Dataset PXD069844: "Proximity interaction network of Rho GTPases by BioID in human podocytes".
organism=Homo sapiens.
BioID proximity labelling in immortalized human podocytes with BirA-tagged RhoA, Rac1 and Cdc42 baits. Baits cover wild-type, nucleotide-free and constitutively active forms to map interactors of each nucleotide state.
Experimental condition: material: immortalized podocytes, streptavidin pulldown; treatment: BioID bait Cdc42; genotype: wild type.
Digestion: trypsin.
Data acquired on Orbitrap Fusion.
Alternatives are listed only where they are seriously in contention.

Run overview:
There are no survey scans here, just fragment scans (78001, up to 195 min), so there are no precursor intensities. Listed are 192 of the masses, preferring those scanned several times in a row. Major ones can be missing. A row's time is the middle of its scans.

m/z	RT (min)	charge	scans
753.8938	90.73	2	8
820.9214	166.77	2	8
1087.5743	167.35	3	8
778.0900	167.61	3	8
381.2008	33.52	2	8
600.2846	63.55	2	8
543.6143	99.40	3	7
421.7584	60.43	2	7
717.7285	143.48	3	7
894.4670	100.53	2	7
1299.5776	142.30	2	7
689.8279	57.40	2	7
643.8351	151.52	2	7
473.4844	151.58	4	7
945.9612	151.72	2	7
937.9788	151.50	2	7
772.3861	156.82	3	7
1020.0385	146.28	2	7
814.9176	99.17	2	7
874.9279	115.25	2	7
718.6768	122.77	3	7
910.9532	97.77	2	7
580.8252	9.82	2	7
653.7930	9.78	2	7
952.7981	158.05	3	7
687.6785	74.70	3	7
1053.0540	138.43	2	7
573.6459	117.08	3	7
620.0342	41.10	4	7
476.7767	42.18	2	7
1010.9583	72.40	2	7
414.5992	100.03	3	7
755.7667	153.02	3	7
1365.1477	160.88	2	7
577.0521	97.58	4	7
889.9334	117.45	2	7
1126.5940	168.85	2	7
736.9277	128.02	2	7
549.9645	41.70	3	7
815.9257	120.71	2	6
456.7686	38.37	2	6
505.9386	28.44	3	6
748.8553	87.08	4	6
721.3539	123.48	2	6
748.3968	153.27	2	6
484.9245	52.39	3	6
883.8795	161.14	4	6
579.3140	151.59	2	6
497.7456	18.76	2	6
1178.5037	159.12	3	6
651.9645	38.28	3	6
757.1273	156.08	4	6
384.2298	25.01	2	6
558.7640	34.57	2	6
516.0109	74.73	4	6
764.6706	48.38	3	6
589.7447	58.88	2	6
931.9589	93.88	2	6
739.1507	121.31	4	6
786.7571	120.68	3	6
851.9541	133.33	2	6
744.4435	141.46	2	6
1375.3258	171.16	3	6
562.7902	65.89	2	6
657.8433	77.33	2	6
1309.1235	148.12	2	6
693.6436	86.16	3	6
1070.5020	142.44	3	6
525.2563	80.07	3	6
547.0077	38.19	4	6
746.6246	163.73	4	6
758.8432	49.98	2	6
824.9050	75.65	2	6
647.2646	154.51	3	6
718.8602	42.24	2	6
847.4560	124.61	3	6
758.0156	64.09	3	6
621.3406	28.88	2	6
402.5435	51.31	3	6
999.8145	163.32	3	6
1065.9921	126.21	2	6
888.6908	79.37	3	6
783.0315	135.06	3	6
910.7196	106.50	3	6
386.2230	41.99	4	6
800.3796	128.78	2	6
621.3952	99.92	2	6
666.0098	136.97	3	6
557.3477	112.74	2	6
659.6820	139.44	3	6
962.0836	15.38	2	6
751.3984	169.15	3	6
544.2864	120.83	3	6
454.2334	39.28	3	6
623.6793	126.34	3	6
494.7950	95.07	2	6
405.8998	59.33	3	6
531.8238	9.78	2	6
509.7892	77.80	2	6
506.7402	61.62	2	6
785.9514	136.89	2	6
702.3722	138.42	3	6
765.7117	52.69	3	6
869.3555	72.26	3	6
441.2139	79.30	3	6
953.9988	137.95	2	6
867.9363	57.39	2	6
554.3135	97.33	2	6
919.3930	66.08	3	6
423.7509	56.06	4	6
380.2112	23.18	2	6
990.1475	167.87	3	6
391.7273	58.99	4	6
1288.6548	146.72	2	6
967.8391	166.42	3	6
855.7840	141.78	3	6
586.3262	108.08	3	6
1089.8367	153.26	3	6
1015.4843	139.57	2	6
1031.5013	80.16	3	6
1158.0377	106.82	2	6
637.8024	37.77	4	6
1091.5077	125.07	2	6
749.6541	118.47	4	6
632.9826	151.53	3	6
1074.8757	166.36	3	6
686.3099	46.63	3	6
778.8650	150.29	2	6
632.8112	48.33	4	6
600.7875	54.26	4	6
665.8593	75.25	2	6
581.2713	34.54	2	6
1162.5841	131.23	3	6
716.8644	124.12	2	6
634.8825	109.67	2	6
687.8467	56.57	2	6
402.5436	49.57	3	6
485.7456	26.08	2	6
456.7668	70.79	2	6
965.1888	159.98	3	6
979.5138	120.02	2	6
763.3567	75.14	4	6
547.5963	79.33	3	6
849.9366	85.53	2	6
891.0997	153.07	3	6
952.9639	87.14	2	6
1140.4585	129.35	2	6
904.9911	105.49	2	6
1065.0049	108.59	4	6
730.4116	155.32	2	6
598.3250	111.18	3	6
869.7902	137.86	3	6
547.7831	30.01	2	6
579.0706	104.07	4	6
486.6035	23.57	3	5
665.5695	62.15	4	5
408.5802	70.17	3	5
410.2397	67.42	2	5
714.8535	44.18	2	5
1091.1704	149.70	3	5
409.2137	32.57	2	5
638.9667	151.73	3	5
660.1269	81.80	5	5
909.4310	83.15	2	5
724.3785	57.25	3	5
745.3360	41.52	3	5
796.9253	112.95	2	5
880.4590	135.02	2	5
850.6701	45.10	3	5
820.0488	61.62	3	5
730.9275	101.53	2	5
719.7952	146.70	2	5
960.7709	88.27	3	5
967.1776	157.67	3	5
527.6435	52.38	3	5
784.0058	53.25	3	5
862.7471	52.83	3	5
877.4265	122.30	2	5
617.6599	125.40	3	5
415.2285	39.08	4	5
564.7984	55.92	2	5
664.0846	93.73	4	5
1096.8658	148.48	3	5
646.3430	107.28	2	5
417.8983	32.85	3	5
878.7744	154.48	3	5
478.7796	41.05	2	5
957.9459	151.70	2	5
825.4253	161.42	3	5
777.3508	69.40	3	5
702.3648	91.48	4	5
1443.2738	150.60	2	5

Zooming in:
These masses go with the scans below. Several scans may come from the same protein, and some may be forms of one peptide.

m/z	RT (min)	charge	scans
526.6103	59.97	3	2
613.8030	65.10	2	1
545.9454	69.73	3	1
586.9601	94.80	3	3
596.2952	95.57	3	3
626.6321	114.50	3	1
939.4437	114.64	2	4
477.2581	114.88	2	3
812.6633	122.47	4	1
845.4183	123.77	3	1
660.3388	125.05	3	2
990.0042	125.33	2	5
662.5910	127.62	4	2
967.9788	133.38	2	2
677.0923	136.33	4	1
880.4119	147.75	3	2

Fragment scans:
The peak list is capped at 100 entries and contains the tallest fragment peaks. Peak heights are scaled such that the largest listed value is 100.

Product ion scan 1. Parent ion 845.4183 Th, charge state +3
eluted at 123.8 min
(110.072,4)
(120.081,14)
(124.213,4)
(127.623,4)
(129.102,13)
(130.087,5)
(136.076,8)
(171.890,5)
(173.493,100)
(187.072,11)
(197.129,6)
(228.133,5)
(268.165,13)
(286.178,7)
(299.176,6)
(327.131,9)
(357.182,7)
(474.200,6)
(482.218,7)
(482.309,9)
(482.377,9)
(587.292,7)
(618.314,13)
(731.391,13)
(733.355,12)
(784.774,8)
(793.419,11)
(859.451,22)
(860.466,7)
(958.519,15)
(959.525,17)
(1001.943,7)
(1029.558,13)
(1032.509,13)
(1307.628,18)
Labelled peaks:
618.314 → y5+
731.391 → y6+
859.451 → y7+
958.519 → y8+
1029.558 → y9+
187.072 → b2+
1032.509 → b10+
129.102 → y1-H2O+
130.087 → y1-NH3+
327.131 → int(PDN)
474.200 → int(FPDN)
120.081 → Imm-F
959.525 → y8+ 13C
Possible identities:
#1 GELN(+0.98)GKEGVFPDNFAVQINELDK, fairly confident
From: CD2-associated protein (CD2AP, Q9Y5K6)

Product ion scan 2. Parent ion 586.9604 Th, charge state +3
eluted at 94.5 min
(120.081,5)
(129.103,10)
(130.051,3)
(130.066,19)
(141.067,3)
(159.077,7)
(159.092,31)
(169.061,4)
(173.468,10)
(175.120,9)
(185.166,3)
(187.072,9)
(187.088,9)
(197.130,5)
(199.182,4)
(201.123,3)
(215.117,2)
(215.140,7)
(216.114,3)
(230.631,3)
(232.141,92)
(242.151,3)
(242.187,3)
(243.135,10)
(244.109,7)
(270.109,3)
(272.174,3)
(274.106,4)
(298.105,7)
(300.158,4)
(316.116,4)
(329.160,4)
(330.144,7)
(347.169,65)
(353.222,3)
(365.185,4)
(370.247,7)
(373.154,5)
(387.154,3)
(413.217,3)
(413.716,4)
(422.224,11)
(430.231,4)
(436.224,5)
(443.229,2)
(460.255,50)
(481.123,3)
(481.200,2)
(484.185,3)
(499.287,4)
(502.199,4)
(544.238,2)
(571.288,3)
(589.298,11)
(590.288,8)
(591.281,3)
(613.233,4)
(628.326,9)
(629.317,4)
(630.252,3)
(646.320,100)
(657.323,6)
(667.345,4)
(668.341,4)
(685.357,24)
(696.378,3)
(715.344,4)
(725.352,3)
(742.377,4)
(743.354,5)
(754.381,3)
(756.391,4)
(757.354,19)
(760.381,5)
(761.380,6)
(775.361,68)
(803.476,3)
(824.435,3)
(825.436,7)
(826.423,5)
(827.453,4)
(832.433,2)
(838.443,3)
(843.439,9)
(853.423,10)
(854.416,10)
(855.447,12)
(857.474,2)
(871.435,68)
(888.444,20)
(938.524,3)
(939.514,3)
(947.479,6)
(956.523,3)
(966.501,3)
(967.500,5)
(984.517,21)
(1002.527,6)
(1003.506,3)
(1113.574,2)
Labelled peaks:
175.120 → y1+
232.141 → y2+
347.169 → y3+
460.255 → y4+
230.631 → y4++
589.298 → y5+
646.320 → y6+
775.361 → y7+
888.444 → y8+
242.187 → b2+
370.247 → b3+
499.287 → b4+
628.326 → b5+
685.357 → b6+
871.435 → b7+
436.224 → b7++
984.517 → b8+
1113.574 → b9+
215.117 → y2-NH3+
329.160 → y3-H2O+
330.144 → y3-NH3+
443.229 → y4-NH3+
571.288 → y5-H2O+
757.354 → y7-H2O+
353.222 → b3-NH3+
667.345 → b6-H2O+
853.423 → b7-H2O+
854.416 → b7-NH3+
966.501 → b8-H2O+
967.500 → b8-NH3+
843.439 → a7+
956.523 → a8+
159.077 → int(EG-CO)
169.061 → int(EG-H2O)
187.072 → int(EG)
215.140 → int(LE-CO)
216.114 → int(GW-CO)
242.151 → int(LQ)
243.135 → int(LE)
244.109 → int(GW)
298.105 → int(EEG-H2O)
300.158 → int(LEG)
316.116 → int(EEG)
373.154 → int(EGW)
387.154 → int(QEE)
502.199 → int(EEGW)
159.092 → Imm-W
Possible identities:
#1 KLQEEGWLEGELN(+0.98)GR, confident
From: CD2-associated protein (CD2AP, Q9Y5K6)

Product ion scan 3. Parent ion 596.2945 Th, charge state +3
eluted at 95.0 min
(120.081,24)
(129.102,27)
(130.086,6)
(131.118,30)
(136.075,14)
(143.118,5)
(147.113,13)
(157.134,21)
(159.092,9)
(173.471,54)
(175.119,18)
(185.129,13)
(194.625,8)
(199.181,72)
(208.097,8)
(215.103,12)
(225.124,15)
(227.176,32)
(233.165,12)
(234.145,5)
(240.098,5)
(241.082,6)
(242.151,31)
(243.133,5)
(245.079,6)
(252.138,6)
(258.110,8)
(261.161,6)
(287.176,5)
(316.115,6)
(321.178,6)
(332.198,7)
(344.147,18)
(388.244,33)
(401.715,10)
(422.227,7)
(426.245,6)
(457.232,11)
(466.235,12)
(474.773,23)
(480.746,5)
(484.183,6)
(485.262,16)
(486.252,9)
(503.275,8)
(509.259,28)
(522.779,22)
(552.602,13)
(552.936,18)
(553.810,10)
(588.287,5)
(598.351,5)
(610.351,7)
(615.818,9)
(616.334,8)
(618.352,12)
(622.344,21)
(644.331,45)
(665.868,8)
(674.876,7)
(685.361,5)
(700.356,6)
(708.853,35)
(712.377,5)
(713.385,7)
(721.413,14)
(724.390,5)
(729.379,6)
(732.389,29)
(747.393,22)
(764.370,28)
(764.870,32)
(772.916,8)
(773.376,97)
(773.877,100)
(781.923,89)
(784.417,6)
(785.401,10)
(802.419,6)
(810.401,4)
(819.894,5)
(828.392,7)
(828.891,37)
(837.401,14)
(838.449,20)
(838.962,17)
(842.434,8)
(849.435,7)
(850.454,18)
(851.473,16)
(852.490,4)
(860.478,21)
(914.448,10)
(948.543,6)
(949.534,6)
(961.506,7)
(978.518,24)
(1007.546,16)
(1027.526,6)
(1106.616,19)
Labelled peaks:
175.119 → y1+
388.244 → y3+
194.625 → y3++
503.275 → y4+
252.138 → y4++
802.419 → y7+
401.715 → y7++
466.235 → y8++
522.779 → y9++
615.818 → y10++
644.331 → y11++
708.853 → y12++
773.376 → y13++
837.401 → y14++
242.151 → b2+
485.262 → y4-H2O+
784.417 → y7-H2O+
785.401 → y7-NH3+
914.448 → y8-NH3+
457.232 → y8-H2O++
1027.526 → y9-NH3+
764.370 → y13-H2O++
764.870 → y13-NH3++
828.392 → y14-H2O++
828.891 → y14-NH3++
225.124 → b2-NH3+
316.115 → int(EEG)
159.092 → Imm-W
773.877 → y13++ 13C
Possible identities:
#1 LQEEGWLEGELN(+0.98)GRR, confident
From: CD2-associated protein (CD2AP, Q9Y5K6)

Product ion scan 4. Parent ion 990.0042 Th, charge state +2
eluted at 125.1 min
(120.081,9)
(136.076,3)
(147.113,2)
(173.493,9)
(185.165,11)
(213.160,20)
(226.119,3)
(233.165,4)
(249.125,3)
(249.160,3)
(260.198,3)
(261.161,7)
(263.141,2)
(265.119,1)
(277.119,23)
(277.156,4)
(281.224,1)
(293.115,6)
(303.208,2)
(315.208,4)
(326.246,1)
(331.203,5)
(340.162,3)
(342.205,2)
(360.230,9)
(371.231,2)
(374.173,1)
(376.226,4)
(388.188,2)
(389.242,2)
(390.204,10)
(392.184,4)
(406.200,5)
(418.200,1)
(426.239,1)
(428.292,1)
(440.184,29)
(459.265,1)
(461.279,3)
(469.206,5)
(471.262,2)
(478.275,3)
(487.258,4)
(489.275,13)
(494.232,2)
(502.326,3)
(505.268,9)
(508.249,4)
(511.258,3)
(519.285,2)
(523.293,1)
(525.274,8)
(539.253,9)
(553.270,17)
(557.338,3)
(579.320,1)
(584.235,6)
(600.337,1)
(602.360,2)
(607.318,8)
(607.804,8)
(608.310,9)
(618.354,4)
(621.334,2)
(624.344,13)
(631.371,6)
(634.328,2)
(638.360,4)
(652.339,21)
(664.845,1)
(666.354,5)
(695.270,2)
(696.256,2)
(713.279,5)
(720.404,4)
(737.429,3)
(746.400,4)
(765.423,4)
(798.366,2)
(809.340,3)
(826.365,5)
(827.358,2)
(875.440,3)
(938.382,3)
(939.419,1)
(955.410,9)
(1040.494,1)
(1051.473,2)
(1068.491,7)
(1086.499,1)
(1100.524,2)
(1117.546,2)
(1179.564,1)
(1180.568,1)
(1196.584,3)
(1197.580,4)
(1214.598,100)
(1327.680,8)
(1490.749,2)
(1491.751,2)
Labelled peaks:
147.113 → y1+
260.198 → y2+
389.242 → y3+
502.326 → y4+
631.371 → y5+
746.400 → y6+
875.440 → y7+
1117.546 → y9+
1214.598 → y10+
607.804 → y10++
1327.680 → y11+
1490.749 → y12+
213.160 → b2+
360.230 → b3+
489.275 → b4+
652.339 → b5+
765.423 → b6+
371.231 → y3-H2O+
1100.524 → y9-NH3+
1196.584 → y10-H2O+
1197.580 → y10-NH3+
471.262 → b4-H2O+
634.328 → b5-H2O+
185.165 → a2+
461.279 → a4+
624.344 → a5+
737.429 → a6+
226.119 → int(PQ)
233.165 → int(LF-CO)
249.125 → int(FE-CO)
249.160 → int(YI-CO)
261.161 → int(LF)
265.119 → int(EY-CO)
277.119 → int(FE)
277.156 → int(YI)
293.115 → int(EY)
340.162 → int(PQN)
388.188 → int(EYI-H2O)
390.204 → int(LFE)
406.200 → int(EYI)
440.184 → int(FEY)
469.206 → int(PQNE)
553.270 → int(LFEY)
584.235 → int(PQNED)
713.279 → int(PQNEDE)
120.081 → Imm-F
136.076 → Imm-Y
608.310 → y10++ 13C
1491.751 → y12+ 13C
Possible identities:
#1 VLFEYIPQNEDELELK, confident
From: CD2-associated protein (CD2AP, Q9Y5K6)

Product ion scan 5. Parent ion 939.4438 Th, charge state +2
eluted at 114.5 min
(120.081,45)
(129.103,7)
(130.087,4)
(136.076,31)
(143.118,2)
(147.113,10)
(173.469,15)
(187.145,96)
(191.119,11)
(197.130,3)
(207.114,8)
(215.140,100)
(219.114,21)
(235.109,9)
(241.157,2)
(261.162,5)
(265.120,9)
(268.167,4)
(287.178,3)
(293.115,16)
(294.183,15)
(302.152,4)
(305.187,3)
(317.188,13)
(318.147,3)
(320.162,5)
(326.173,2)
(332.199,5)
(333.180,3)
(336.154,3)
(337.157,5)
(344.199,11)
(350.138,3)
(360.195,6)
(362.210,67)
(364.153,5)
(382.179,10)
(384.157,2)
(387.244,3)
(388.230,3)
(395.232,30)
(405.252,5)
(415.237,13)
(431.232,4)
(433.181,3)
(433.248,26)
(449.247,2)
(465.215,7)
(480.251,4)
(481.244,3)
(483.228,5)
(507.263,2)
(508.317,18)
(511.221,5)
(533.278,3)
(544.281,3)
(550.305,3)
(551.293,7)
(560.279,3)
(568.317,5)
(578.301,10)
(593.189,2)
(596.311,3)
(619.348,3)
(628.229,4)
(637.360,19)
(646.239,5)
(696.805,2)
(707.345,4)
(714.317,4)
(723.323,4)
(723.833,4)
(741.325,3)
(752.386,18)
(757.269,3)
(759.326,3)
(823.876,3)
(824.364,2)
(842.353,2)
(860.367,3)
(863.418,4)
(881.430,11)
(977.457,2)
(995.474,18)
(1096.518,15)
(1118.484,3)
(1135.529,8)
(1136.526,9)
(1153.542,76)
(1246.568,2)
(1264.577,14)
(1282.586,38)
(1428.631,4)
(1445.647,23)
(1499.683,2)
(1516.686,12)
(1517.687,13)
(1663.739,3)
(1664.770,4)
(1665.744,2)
Labelled peaks:
147.113 → y1+
294.183 → y2+
395.232 → y3+
508.317 → y4+
637.360 → y5+
752.386 → y6+
881.430 → y7+
995.474 → y8+
1096.518 → y9+
1153.542 → y10+
1282.586 → y11+
1445.647 → y12+
723.323 → y12++
1516.686 → y13+
1663.739 → y14+
215.140 → b2+
362.210 → b3+
433.248 → b4+
596.311 → b5+
129.103 → y1-H2O+
130.087 → y1-NH3+
619.348 → y5-H2O+
863.418 → y7-H2O+
977.457 → y8-H2O+
1135.529 → y10-H2O+
1136.526 → y10-NH3+
1264.577 → y11-H2O+
1428.631 → y12-NH3+
714.317 → y12-H2O++
823.876 → y14-NH3++
197.130 → b2-H2O+
344.199 → b3-H2O+
415.237 → b4-H2O+
578.301 → b5-H2O+
707.345 → b6-H2O+
187.145 → a2+
405.252 → a4+
568.317 → a5+
191.119 → int(FA-CO)
207.114 → int(AY-CO)
219.114 → int(FA)
235.109 → int(AY)
261.162 → int(LF)
265.120 → int(YE-CO)
293.115 → int(YE)
332.199 → int(LFA)
350.138 → int(YEG)
364.153 → int(AYE)
382.179 → int(FAY)
511.221 → int(FAYE)
120.081 → Imm-F
136.076 → Imm-Y
1517.687 → y13+ 13C
Possible identities:
#1 TLFAYEGTNEDELTFK, confident
From: CD2-associated protein (CD2AP, Q9Y5K6)

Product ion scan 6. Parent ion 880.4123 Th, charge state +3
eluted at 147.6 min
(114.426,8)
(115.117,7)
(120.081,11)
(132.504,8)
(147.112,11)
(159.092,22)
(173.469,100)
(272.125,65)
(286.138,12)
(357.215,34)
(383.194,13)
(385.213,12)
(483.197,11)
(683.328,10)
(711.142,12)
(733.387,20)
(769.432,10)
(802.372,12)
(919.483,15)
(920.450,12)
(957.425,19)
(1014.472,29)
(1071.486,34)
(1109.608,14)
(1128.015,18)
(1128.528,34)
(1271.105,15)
Labelled peaks:
147.112 → y1+
733.387 → y7+
957.425 → y16++
1071.486 → y18++
1128.015 → y19++
272.125 → b3+
385.213 → b4+
357.215 → a4+
286.138 → int(GDI)
159.092 → Imm-W
Possible identities:
#1 VGDIIDINEEVEEGWWSGTLNNK with a sodium ion in place of a proton (+21.982 Da) (unlocalised), tentative
From: CD2-associated protein (CD2AP, Q9Y5K6), if the peptide is right

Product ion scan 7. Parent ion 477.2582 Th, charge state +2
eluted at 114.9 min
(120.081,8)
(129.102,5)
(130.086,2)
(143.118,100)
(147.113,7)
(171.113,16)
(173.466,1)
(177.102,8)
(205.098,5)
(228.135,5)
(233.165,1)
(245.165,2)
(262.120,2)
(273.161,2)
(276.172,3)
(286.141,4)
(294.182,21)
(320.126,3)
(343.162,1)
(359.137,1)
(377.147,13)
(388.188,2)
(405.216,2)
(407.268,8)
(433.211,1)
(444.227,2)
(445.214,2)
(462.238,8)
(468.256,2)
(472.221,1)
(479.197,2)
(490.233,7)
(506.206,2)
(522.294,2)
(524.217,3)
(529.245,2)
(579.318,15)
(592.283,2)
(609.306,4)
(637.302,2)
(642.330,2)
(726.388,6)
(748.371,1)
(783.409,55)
Labelled peaks:
147.113 → y1+
294.182 → y2+
407.268 → y3+
522.294 → y4+
579.318 → y5+
726.388 → y6+
783.409 → y7+
171.113 → b2+
228.135 → b3+
129.102 → y1-H2O+
130.086 → y1-NH3+
276.172 → y2-H2O+
529.245 → b6-H2O+
642.330 → b7-H2O+
143.118 → a2+
468.256 → prec-H2O++
177.102 → int(GF-CO)
205.098 → int(GF)
262.120 → int(GFG)
286.141 → int(GDI)
320.126 → int(FGD)
377.147 → int(GFGD)
433.211 → int(FGDI)
120.081 → Imm-F
Possible identities:
#1 GIGFGDIFK, confident
From: CD2-associated protein (CD2AP, Q9Y5K6)

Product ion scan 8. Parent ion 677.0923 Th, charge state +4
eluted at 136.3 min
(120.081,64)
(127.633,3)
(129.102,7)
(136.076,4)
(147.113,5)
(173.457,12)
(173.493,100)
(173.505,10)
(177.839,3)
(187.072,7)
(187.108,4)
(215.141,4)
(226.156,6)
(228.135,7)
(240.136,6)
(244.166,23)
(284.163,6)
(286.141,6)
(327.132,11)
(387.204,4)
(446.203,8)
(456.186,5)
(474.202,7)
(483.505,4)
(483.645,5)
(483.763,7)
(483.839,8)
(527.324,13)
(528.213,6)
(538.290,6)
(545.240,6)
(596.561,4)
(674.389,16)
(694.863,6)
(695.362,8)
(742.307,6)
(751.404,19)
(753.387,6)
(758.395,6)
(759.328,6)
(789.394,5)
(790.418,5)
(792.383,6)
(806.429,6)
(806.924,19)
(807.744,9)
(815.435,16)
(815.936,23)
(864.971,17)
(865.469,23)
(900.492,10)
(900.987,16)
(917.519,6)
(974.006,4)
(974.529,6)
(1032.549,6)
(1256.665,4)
Labelled peaks:
147.113 → y1+
244.166 → y2+
527.324 → y4+
674.389 → y5+
917.519 → y7+
1032.549 → y8+
694.863 → y11++
751.404 → y12++
815.435 → y13++
864.971 → y14++
900.492 → y15++
974.006 → y16++
758.395 → y19+++
187.072 → b2+
286.141 → b3+
759.328 → b7+
129.102 → y1-H2O+
226.156 → y2-H2O+
1256.665 → y10-H2O+
806.429 → y13-H2O++
806.924 → y13-NH3++
742.307 → b7-NH3+
228.135 → int(VQ)
284.163 → int(PK(+58.01))
327.132 → int(PDN)
474.202 → int(FPDN)
545.240 → int(PDNFA)
120.081 → Imm-F
695.362 → y11++ 13C
815.936 → y13++ 13C
865.469 → y14++ 13C
900.987 → y15++ 13C
Possible identities:
#1 EGVFPDNFAVQINELDKDFPK(+58.01)PK, leaning
From: CD2-associated protein (CD2AP, Q9Y5K6), if the peptide is right

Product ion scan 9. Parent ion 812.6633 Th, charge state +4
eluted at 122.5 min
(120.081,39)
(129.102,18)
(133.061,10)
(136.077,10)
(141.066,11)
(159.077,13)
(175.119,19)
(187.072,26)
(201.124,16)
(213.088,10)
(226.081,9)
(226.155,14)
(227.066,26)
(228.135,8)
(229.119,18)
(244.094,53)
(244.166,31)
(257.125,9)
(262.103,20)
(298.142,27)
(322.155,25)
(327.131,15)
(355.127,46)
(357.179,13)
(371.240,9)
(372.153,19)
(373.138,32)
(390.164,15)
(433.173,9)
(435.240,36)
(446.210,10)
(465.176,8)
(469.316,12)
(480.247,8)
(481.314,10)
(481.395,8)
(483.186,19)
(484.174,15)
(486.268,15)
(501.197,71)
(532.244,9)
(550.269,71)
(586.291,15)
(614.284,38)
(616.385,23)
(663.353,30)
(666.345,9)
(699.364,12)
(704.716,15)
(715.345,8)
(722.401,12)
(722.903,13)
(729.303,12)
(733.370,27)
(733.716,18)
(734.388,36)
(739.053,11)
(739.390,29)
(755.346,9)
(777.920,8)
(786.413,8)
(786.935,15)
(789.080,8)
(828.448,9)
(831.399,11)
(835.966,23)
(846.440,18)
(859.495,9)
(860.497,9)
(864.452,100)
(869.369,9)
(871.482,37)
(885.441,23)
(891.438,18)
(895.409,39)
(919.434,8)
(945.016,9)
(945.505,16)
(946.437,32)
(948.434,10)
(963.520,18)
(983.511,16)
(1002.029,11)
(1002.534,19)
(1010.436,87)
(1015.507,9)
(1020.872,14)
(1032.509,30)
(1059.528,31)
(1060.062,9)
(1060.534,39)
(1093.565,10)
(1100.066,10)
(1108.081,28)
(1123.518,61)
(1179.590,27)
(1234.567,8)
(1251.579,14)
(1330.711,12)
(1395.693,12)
Labelled peaks:
244.166 → y2+
469.316 → y4+
616.385 → y5+
859.495 → y7+
1330.711 → y11+
722.401 → y12++
835.966 → y14++
871.482 → y15++
945.016 → y16++
1002.029 → y17++
1108.081 → y19++
739.053 → y19+++
1020.872 → y27+++
187.072 → b2+
885.441 → b9+
1032.509 → b10+
129.102 → y1-H2O+
226.155 → y2-H2O+
777.920 → y13-NH3++
614.284 → b12-NH3++
159.077 → a2+
327.131 → int(PDN)
357.179 → int(INE)
120.081 → Imm-F
722.903 → y12++ 13C
739.390 → y19+++ 13C
860.497 → y7+ 13C
1002.534 → y17++ 13C
Possible identities:
#1 GELN(+0.98)GKEGVFPDNFAVQINELDKDFPKPK at M+1, fairly confident
From: CD2-associated protein (CD2AP, Q9Y5K6)

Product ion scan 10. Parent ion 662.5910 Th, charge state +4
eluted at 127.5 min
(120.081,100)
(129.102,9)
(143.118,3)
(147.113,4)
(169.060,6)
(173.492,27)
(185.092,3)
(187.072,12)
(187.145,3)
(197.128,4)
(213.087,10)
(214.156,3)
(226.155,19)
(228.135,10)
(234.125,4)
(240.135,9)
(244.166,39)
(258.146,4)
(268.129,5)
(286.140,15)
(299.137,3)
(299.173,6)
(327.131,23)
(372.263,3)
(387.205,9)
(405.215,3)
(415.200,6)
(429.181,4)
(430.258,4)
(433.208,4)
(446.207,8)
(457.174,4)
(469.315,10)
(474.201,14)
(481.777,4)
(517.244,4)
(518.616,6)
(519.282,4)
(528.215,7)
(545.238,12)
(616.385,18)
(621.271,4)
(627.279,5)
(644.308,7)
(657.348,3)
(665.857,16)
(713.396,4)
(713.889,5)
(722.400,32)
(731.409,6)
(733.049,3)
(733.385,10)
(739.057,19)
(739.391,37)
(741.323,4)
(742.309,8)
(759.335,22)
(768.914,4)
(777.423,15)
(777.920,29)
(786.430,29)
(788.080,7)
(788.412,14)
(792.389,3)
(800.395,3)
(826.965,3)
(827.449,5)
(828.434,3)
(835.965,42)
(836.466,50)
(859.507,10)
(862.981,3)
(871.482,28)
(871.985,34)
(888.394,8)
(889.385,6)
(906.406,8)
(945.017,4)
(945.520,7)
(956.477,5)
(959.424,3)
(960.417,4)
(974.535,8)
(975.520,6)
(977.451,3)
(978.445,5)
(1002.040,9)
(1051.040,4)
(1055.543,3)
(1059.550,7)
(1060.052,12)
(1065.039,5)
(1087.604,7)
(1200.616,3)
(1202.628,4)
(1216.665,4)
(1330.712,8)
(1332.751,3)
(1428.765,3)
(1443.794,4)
Labelled peaks:
147.113 → y1+
244.166 → y2+
372.263 → y3+
469.315 → y4+
616.385 → y5+
731.409 → y6+
859.507 → y7+
430.258 → y7++
974.535 → y8+
1216.665 → y10+
1330.712 → y11+
665.857 → y11++
1443.794 → y12+
722.400 → y12++
786.430 → y13++
835.965 → y14++
871.482 → y15++
945.017 → y16++
1002.040 → y17++
1059.550 → y18++
739.057 → y19+++
788.080 → y20+++
187.072 → b2+
286.140 → b3+
433.208 → b4+
759.335 → b7+
906.406 → b8+
977.451 → b9+
129.102 → y1-H2O+
226.155 → y2-H2O+
713.396 → y6-H2O+
657.348 → y11-NH3++
713.889 → y12-NH3++
777.423 → y13-H2O++
777.920 → y13-NH3++
826.965 → y14-H2O++
827.449 → y14-NH3++
1051.040 → y18-NH3++
169.060 → b2-H2O+
268.129 → b3-H2O+
415.200 → b4-H2O+
627.279 → b6-H2O+
741.323 → b7-H2O+
742.309 → b7-NH3+
888.394 → b8-H2O+
889.385 → b8-NH3+
959.424 → b9-H2O+
960.417 → b9-NH3+
258.146 → a3+
405.215 → a4+
185.092 → int(PD-CO)
213.087 → int(PD)
228.135 → int(VQ)
299.173 → int(AVQ)
327.131 → int(PDN)
474.201 → int(FPDN)
545.238 → int(PDNFA)
644.308 → int(PDNFAV)
120.081 → Imm-F
739.391 → y19+++ 13C
788.412 → y20+++ 13C
836.466 → y14++ 13C
871.985 → y15++ 13C
945.520 → y16++ 13C
1060.052 → y18++ 13C
Possible identities:
#1 EGVFPDNFAVQINELDKDFPKPK, confident
From: CD2-associated protein (CD2AP, Q9Y5K6)

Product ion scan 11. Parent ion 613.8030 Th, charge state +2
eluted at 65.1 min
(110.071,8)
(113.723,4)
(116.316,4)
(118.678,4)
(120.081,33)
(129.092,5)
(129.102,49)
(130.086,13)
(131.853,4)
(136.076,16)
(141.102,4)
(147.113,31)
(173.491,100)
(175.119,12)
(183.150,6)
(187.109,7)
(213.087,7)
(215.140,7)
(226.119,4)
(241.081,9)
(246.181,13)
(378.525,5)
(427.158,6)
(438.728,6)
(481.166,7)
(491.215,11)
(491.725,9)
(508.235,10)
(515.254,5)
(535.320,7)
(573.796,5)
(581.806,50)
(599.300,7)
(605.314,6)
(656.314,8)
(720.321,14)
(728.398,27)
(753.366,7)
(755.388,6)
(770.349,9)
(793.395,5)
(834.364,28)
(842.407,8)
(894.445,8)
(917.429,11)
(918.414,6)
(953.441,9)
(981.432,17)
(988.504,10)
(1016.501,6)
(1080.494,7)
Labelled peaks:
147.113 → y1+
246.181 → y2+
508.235 → b4+
720.321 → b6+
834.364 → b7+
981.432 → b8+
491.215 → b8++
1080.494 → b9+
129.102 → y1-H2O+
130.086 → y1-NH3+
656.314 → b6-CH4SO+
917.429 → b8-CH4SO+
1016.501 → b9-CH4SO+
581.806 → prec-CH4SO++
120.081 → Imm-F
Possible identities:
#1 RGM(+15.99)FPDNFVK, confident
From: CD2-associated protein (CD2AP, Q9Y5K6)

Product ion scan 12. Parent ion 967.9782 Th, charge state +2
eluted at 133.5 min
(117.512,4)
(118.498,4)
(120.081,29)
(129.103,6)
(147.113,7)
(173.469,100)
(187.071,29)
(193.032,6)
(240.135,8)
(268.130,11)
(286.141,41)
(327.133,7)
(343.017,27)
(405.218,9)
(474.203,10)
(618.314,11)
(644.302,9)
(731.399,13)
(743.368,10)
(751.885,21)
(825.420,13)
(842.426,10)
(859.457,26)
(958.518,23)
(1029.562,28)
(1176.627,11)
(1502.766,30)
Compared with scan 10, this peptide measures about 712.39 Da lighter. Shared peaks include scan 10's b2+, b3+ and y1+. Moved by the same mass: scan 10's y11+ to 618.314 (y5+ here), y12+ to 731.399 (y6+ here).
Labelled peaks:
147.113 → y1+
618.314 → y5+
731.399 → y6+
859.457 → y7+
958.518 → y8+
1029.562 → y9+
1176.627 → y10+
1502.766 → y13+
751.885 → y13++
825.420 → y14++
187.071 → b2+
286.141 → b3+
129.103 → y1-H2O+
842.426 → y7-NH3+
743.368 → y13-NH3++
268.130 → b3-H2O+
327.133 → int(PDN)
474.203 → int(FPDN)
120.081 → Imm-F
Possible identities:
#1 EGVFPDNFAVQINELDK, confident
From: CD2-associated protein (CD2AP, Q9Y5K6)

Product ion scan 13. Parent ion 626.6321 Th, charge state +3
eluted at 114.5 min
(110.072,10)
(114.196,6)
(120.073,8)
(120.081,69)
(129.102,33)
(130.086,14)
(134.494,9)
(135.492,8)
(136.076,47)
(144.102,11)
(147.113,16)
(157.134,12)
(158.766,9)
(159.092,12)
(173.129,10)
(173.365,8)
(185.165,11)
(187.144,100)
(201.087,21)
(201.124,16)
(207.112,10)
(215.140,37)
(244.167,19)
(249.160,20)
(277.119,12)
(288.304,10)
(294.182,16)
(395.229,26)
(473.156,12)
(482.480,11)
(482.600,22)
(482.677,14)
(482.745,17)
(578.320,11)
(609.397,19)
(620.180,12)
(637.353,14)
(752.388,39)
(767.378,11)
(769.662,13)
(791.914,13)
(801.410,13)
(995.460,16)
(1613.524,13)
The same neutral mass as scan 5, at another charge and at about the same time. Shared peaks include that scan's b2+, y1+, y2+, y3+, y5+ and y6+.
Labelled peaks:
147.113 → y1+
294.182 → y2+
395.229 → y3+
637.353 → y5+
752.388 → y6+
215.140 → b2+
129.102 → y1-H2O+
130.086 → y1-NH3+
187.144 → a2+
120.081 → Imm-F
136.076 → Imm-Y
Possible identities:
#1 TLFAYEGTNEDELTFK, fairly confident
From: CD2-associated protein (CD2AP, Q9Y5K6)

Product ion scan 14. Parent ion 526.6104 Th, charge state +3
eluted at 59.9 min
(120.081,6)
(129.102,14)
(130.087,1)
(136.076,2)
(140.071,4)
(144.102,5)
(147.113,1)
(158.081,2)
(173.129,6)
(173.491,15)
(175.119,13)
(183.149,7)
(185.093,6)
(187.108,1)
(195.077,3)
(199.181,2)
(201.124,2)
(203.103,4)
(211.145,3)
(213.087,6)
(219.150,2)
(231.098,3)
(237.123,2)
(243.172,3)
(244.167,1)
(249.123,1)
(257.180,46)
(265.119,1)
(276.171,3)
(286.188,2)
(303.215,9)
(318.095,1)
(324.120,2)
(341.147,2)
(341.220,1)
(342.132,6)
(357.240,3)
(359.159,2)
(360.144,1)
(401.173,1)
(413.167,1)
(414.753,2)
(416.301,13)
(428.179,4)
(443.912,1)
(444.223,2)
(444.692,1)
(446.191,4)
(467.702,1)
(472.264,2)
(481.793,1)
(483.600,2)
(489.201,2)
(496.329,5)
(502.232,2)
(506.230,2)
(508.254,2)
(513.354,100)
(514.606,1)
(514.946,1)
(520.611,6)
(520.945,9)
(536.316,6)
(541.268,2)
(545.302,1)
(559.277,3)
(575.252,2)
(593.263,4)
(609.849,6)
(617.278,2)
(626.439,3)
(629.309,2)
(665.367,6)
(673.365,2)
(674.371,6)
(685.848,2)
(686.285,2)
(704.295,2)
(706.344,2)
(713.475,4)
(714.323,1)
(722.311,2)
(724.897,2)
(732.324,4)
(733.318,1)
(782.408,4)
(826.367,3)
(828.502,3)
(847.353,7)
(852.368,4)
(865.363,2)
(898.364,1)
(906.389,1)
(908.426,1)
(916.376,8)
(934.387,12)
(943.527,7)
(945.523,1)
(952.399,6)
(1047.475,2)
Labelled peaks:
175.119 → y1+
303.215 → y2+
416.301 → y3+
513.354 → y4+
257.180 → y4++
626.439 → y5+
713.475 → y6+
357.240 → y6++
828.502 → y7+
414.753 → y7++
943.527 → y8+
472.264 → y8++
536.316 → y9++
609.849 → y10++
674.371 → y11++
724.897 → y12++
483.600 → y12+++
231.098 → b2+
360.144 → b3+
865.363 → b7+
952.399 → b8+
286.188 → y2-NH3+
496.329 → y4-NH3+
665.367 → y11-H2O++
213.087 → b2-H2O+
342.132 → b3-H2O+
489.201 → b4-H2O+
732.324 → b6-H2O+
733.318 → b6-NH3+
847.353 → b7-H2O+
934.387 → b8-H2O+
467.702 → b8-H2O++
1047.475 → b9-H2O+
629.309 → b11-H2O++
203.103 → a2+
520.611 → prec-H2O+++
520.945 → prec-NH3+++
173.129 → int(SL-CO)
183.149 → int(LP-CO)
201.124 → int(SL)
211.145 → int(LP)
276.171 → int(FK)
318.095 → int(DDS)
359.159 → int(KDD)
446.191 → int(KDDS)
506.230 → int(FKDD)
120.081 → Imm-F
Possible identities:
#1 ETEFKDDSLPIKR, confident
From: CD2-associated protein (CD2AP, Q9Y5K6)

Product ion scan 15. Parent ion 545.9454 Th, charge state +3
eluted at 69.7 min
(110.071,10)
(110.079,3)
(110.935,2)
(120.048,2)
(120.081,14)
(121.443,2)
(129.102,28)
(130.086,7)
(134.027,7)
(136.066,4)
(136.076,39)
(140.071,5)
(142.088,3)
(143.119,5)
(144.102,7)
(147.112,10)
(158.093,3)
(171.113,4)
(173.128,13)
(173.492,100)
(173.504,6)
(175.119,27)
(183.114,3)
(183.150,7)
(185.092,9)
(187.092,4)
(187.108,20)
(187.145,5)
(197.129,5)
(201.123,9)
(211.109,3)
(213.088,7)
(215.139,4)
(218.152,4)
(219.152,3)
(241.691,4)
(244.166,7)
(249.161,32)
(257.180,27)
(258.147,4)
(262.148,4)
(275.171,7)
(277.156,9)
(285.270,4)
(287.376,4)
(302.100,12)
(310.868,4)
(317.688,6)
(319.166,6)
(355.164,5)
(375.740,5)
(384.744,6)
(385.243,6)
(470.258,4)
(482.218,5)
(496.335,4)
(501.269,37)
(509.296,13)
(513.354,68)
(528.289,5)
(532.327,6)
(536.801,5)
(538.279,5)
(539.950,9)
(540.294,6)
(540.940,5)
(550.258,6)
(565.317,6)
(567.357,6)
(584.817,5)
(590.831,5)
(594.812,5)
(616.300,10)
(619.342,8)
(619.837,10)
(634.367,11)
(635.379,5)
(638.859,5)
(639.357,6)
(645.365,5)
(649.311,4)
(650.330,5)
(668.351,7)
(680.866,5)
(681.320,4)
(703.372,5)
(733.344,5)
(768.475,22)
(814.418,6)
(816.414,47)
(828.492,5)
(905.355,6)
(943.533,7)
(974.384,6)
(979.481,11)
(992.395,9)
Against scan 14, this peptide measures about 58.00 Da heavier. The peaks in common include that scan's y1+, y4+, y4++, y7+ and y8+. Moved by the same mass, divided by the ion's charge: that scan's y9++ to 565.317, y10++ to 638.859, y11++ to 703.372.
Labelled peaks:
175.119 → y1+
513.354 → y4+
257.180 → y4++
828.492 → y7+
943.533 → y8+
565.317 → y9++
638.859 → y10++
703.372 → y11++
158.093 → y1-NH3+
213.088 → b2-H2O+
905.355 → b7-H2O+
992.395 → b8-H2O+
539.950 → prec-H2O+++
120.081 → Imm-F
639.357 → y10++ 13C
Possible identities:
#1 ETEFK(+58.01)DDSLPIKR, leaning
From: CD2-associated protein (CD2AP, Q9Y5K6), if the peptide is right

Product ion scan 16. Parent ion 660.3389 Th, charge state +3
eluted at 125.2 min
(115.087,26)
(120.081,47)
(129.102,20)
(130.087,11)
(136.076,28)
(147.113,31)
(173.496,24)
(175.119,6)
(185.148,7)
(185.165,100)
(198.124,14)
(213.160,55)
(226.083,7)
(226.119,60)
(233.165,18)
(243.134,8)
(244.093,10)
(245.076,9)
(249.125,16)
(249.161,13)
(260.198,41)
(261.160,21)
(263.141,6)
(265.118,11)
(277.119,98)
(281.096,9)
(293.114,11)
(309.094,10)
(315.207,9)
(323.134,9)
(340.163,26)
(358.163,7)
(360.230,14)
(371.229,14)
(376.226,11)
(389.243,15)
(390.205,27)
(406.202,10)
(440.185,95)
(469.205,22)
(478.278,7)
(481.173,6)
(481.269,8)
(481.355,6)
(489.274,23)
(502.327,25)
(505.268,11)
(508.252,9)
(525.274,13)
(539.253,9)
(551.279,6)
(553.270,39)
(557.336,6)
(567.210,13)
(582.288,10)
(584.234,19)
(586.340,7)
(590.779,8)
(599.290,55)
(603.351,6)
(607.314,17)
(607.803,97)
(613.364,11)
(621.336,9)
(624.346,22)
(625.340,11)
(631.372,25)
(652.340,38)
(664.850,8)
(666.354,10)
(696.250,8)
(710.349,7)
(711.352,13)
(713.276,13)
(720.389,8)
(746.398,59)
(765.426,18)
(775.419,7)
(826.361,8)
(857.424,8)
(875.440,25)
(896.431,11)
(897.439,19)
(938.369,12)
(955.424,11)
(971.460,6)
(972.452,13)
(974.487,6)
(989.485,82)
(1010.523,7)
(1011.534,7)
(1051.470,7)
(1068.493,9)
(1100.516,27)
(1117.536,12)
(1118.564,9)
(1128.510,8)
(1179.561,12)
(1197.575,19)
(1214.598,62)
Same neutral mass as scan 4, at another charge and at about the same time. Recurring here: that scan's y3+, y4+, y5+, y6+, y7+, y9+, y10+ and y10++.
Labelled peaks:
147.113 → y1+
260.198 → y2+
389.243 → y3+
502.327 → y4+
631.372 → y5+
746.398 → y6+
875.440 → y7+
989.485 → y8+
1117.536 → y9+
1214.598 → y10+
607.803 → y10++
213.160 → b2+
360.230 → b3+
489.274 → b4+
652.340 → b5+
765.426 → b6+
129.102 → y1-H2O+
130.087 → y1-NH3+
371.229 → y3-H2O+
613.364 → y5-H2O+
857.424 → y7-H2O+
972.452 → y8-NH3+
1100.516 → y9-NH3+
1197.575 → y10-NH3+
599.290 → y10-NH3++
185.165 → a2+
624.346 → a5+
198.124 → int(PQ-CO)
226.083 → int(NE-H2O)
226.119 → int(PQ)
233.165 → int(LF-CO)
243.134 → int(EL)
244.093 → int(NE)
249.125 → int(FE-CO)
261.160 → int(LF)
265.118 → int(EY-CO)
277.119 → int(FE)
293.114 → int(EY)
340.163 → int(PQN)
358.163 → int(DEL)
390.205 → int(LFE)
406.202 → int(EYI)
440.185 → int(FEY)
469.205 → int(PQNE)
553.270 → int(LFEY)
584.234 → int(PQNED)
713.276 → int(PQNEDE)
120.081 → Imm-F
136.076 → Imm-Y
Possible identities:
#1 VLFEYIPQNEDELELK, confident
From: CD2-associated protein (CD2AP, Q9Y5K6)

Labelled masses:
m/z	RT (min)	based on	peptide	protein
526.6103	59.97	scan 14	ETEFKDDSLPIKR	CD2AP
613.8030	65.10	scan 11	RGM(+15.99)FPDNFVK	CD2AP
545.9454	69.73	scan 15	ETEFK(+58.01)DDSLPIKR (uncertain)	CD2AP, if the peptide is right
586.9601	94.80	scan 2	KLQEEGWLEGELN(+0.98)GR	CD2AP
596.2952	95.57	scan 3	LQEEGWLEGELN(+0.98)GRR	CD2AP
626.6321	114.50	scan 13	TLFAYEGTNEDELTFK	CD2AP
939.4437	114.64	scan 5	TLFAYEGTNEDELTFK	CD2AP
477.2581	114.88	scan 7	GIGFGDIFK	CD2AP
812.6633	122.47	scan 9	GELN(+0.98)GKEGVFPDNFAVQINELDKDFPKPK at M+1	CD2AP
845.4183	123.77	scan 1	GELN(+0.98)GKEGVFPDNFAVQINELDK	CD2AP
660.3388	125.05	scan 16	VLFEYIPQNEDELELK	CD2AP
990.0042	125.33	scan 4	VLFEYIPQNEDELELK	CD2AP
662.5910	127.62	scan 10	EGVFPDNFAVQINELDKDFPKPK	CD2AP
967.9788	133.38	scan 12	EGVFPDNFAVQINELDK	CD2AP
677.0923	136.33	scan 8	EGVFPDNFAVQINELDKDFPK(+58.01)PK (uncertain)	CD2AP, if the peptide is right
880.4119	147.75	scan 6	VGDIIDINEEVEEGWWSGTLNNK plus a sodium ion in place of a proton (+21.982 Da), site not determined (only a guess)	CD2AP, if the peptide is right

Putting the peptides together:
- Scans 1, 2, 3, 4, 5, 7, 9, 10, 11, 12, 13, 14 and 16: 11 peptides of CD2-associated protein (CD2AP, Q9Y5K6). These scans cover residues 31-55, 60-72, 115-130, 213-221, 276-291 and 311-339 of its 639 residues. Scans 6, 8 and 15 may belong here too.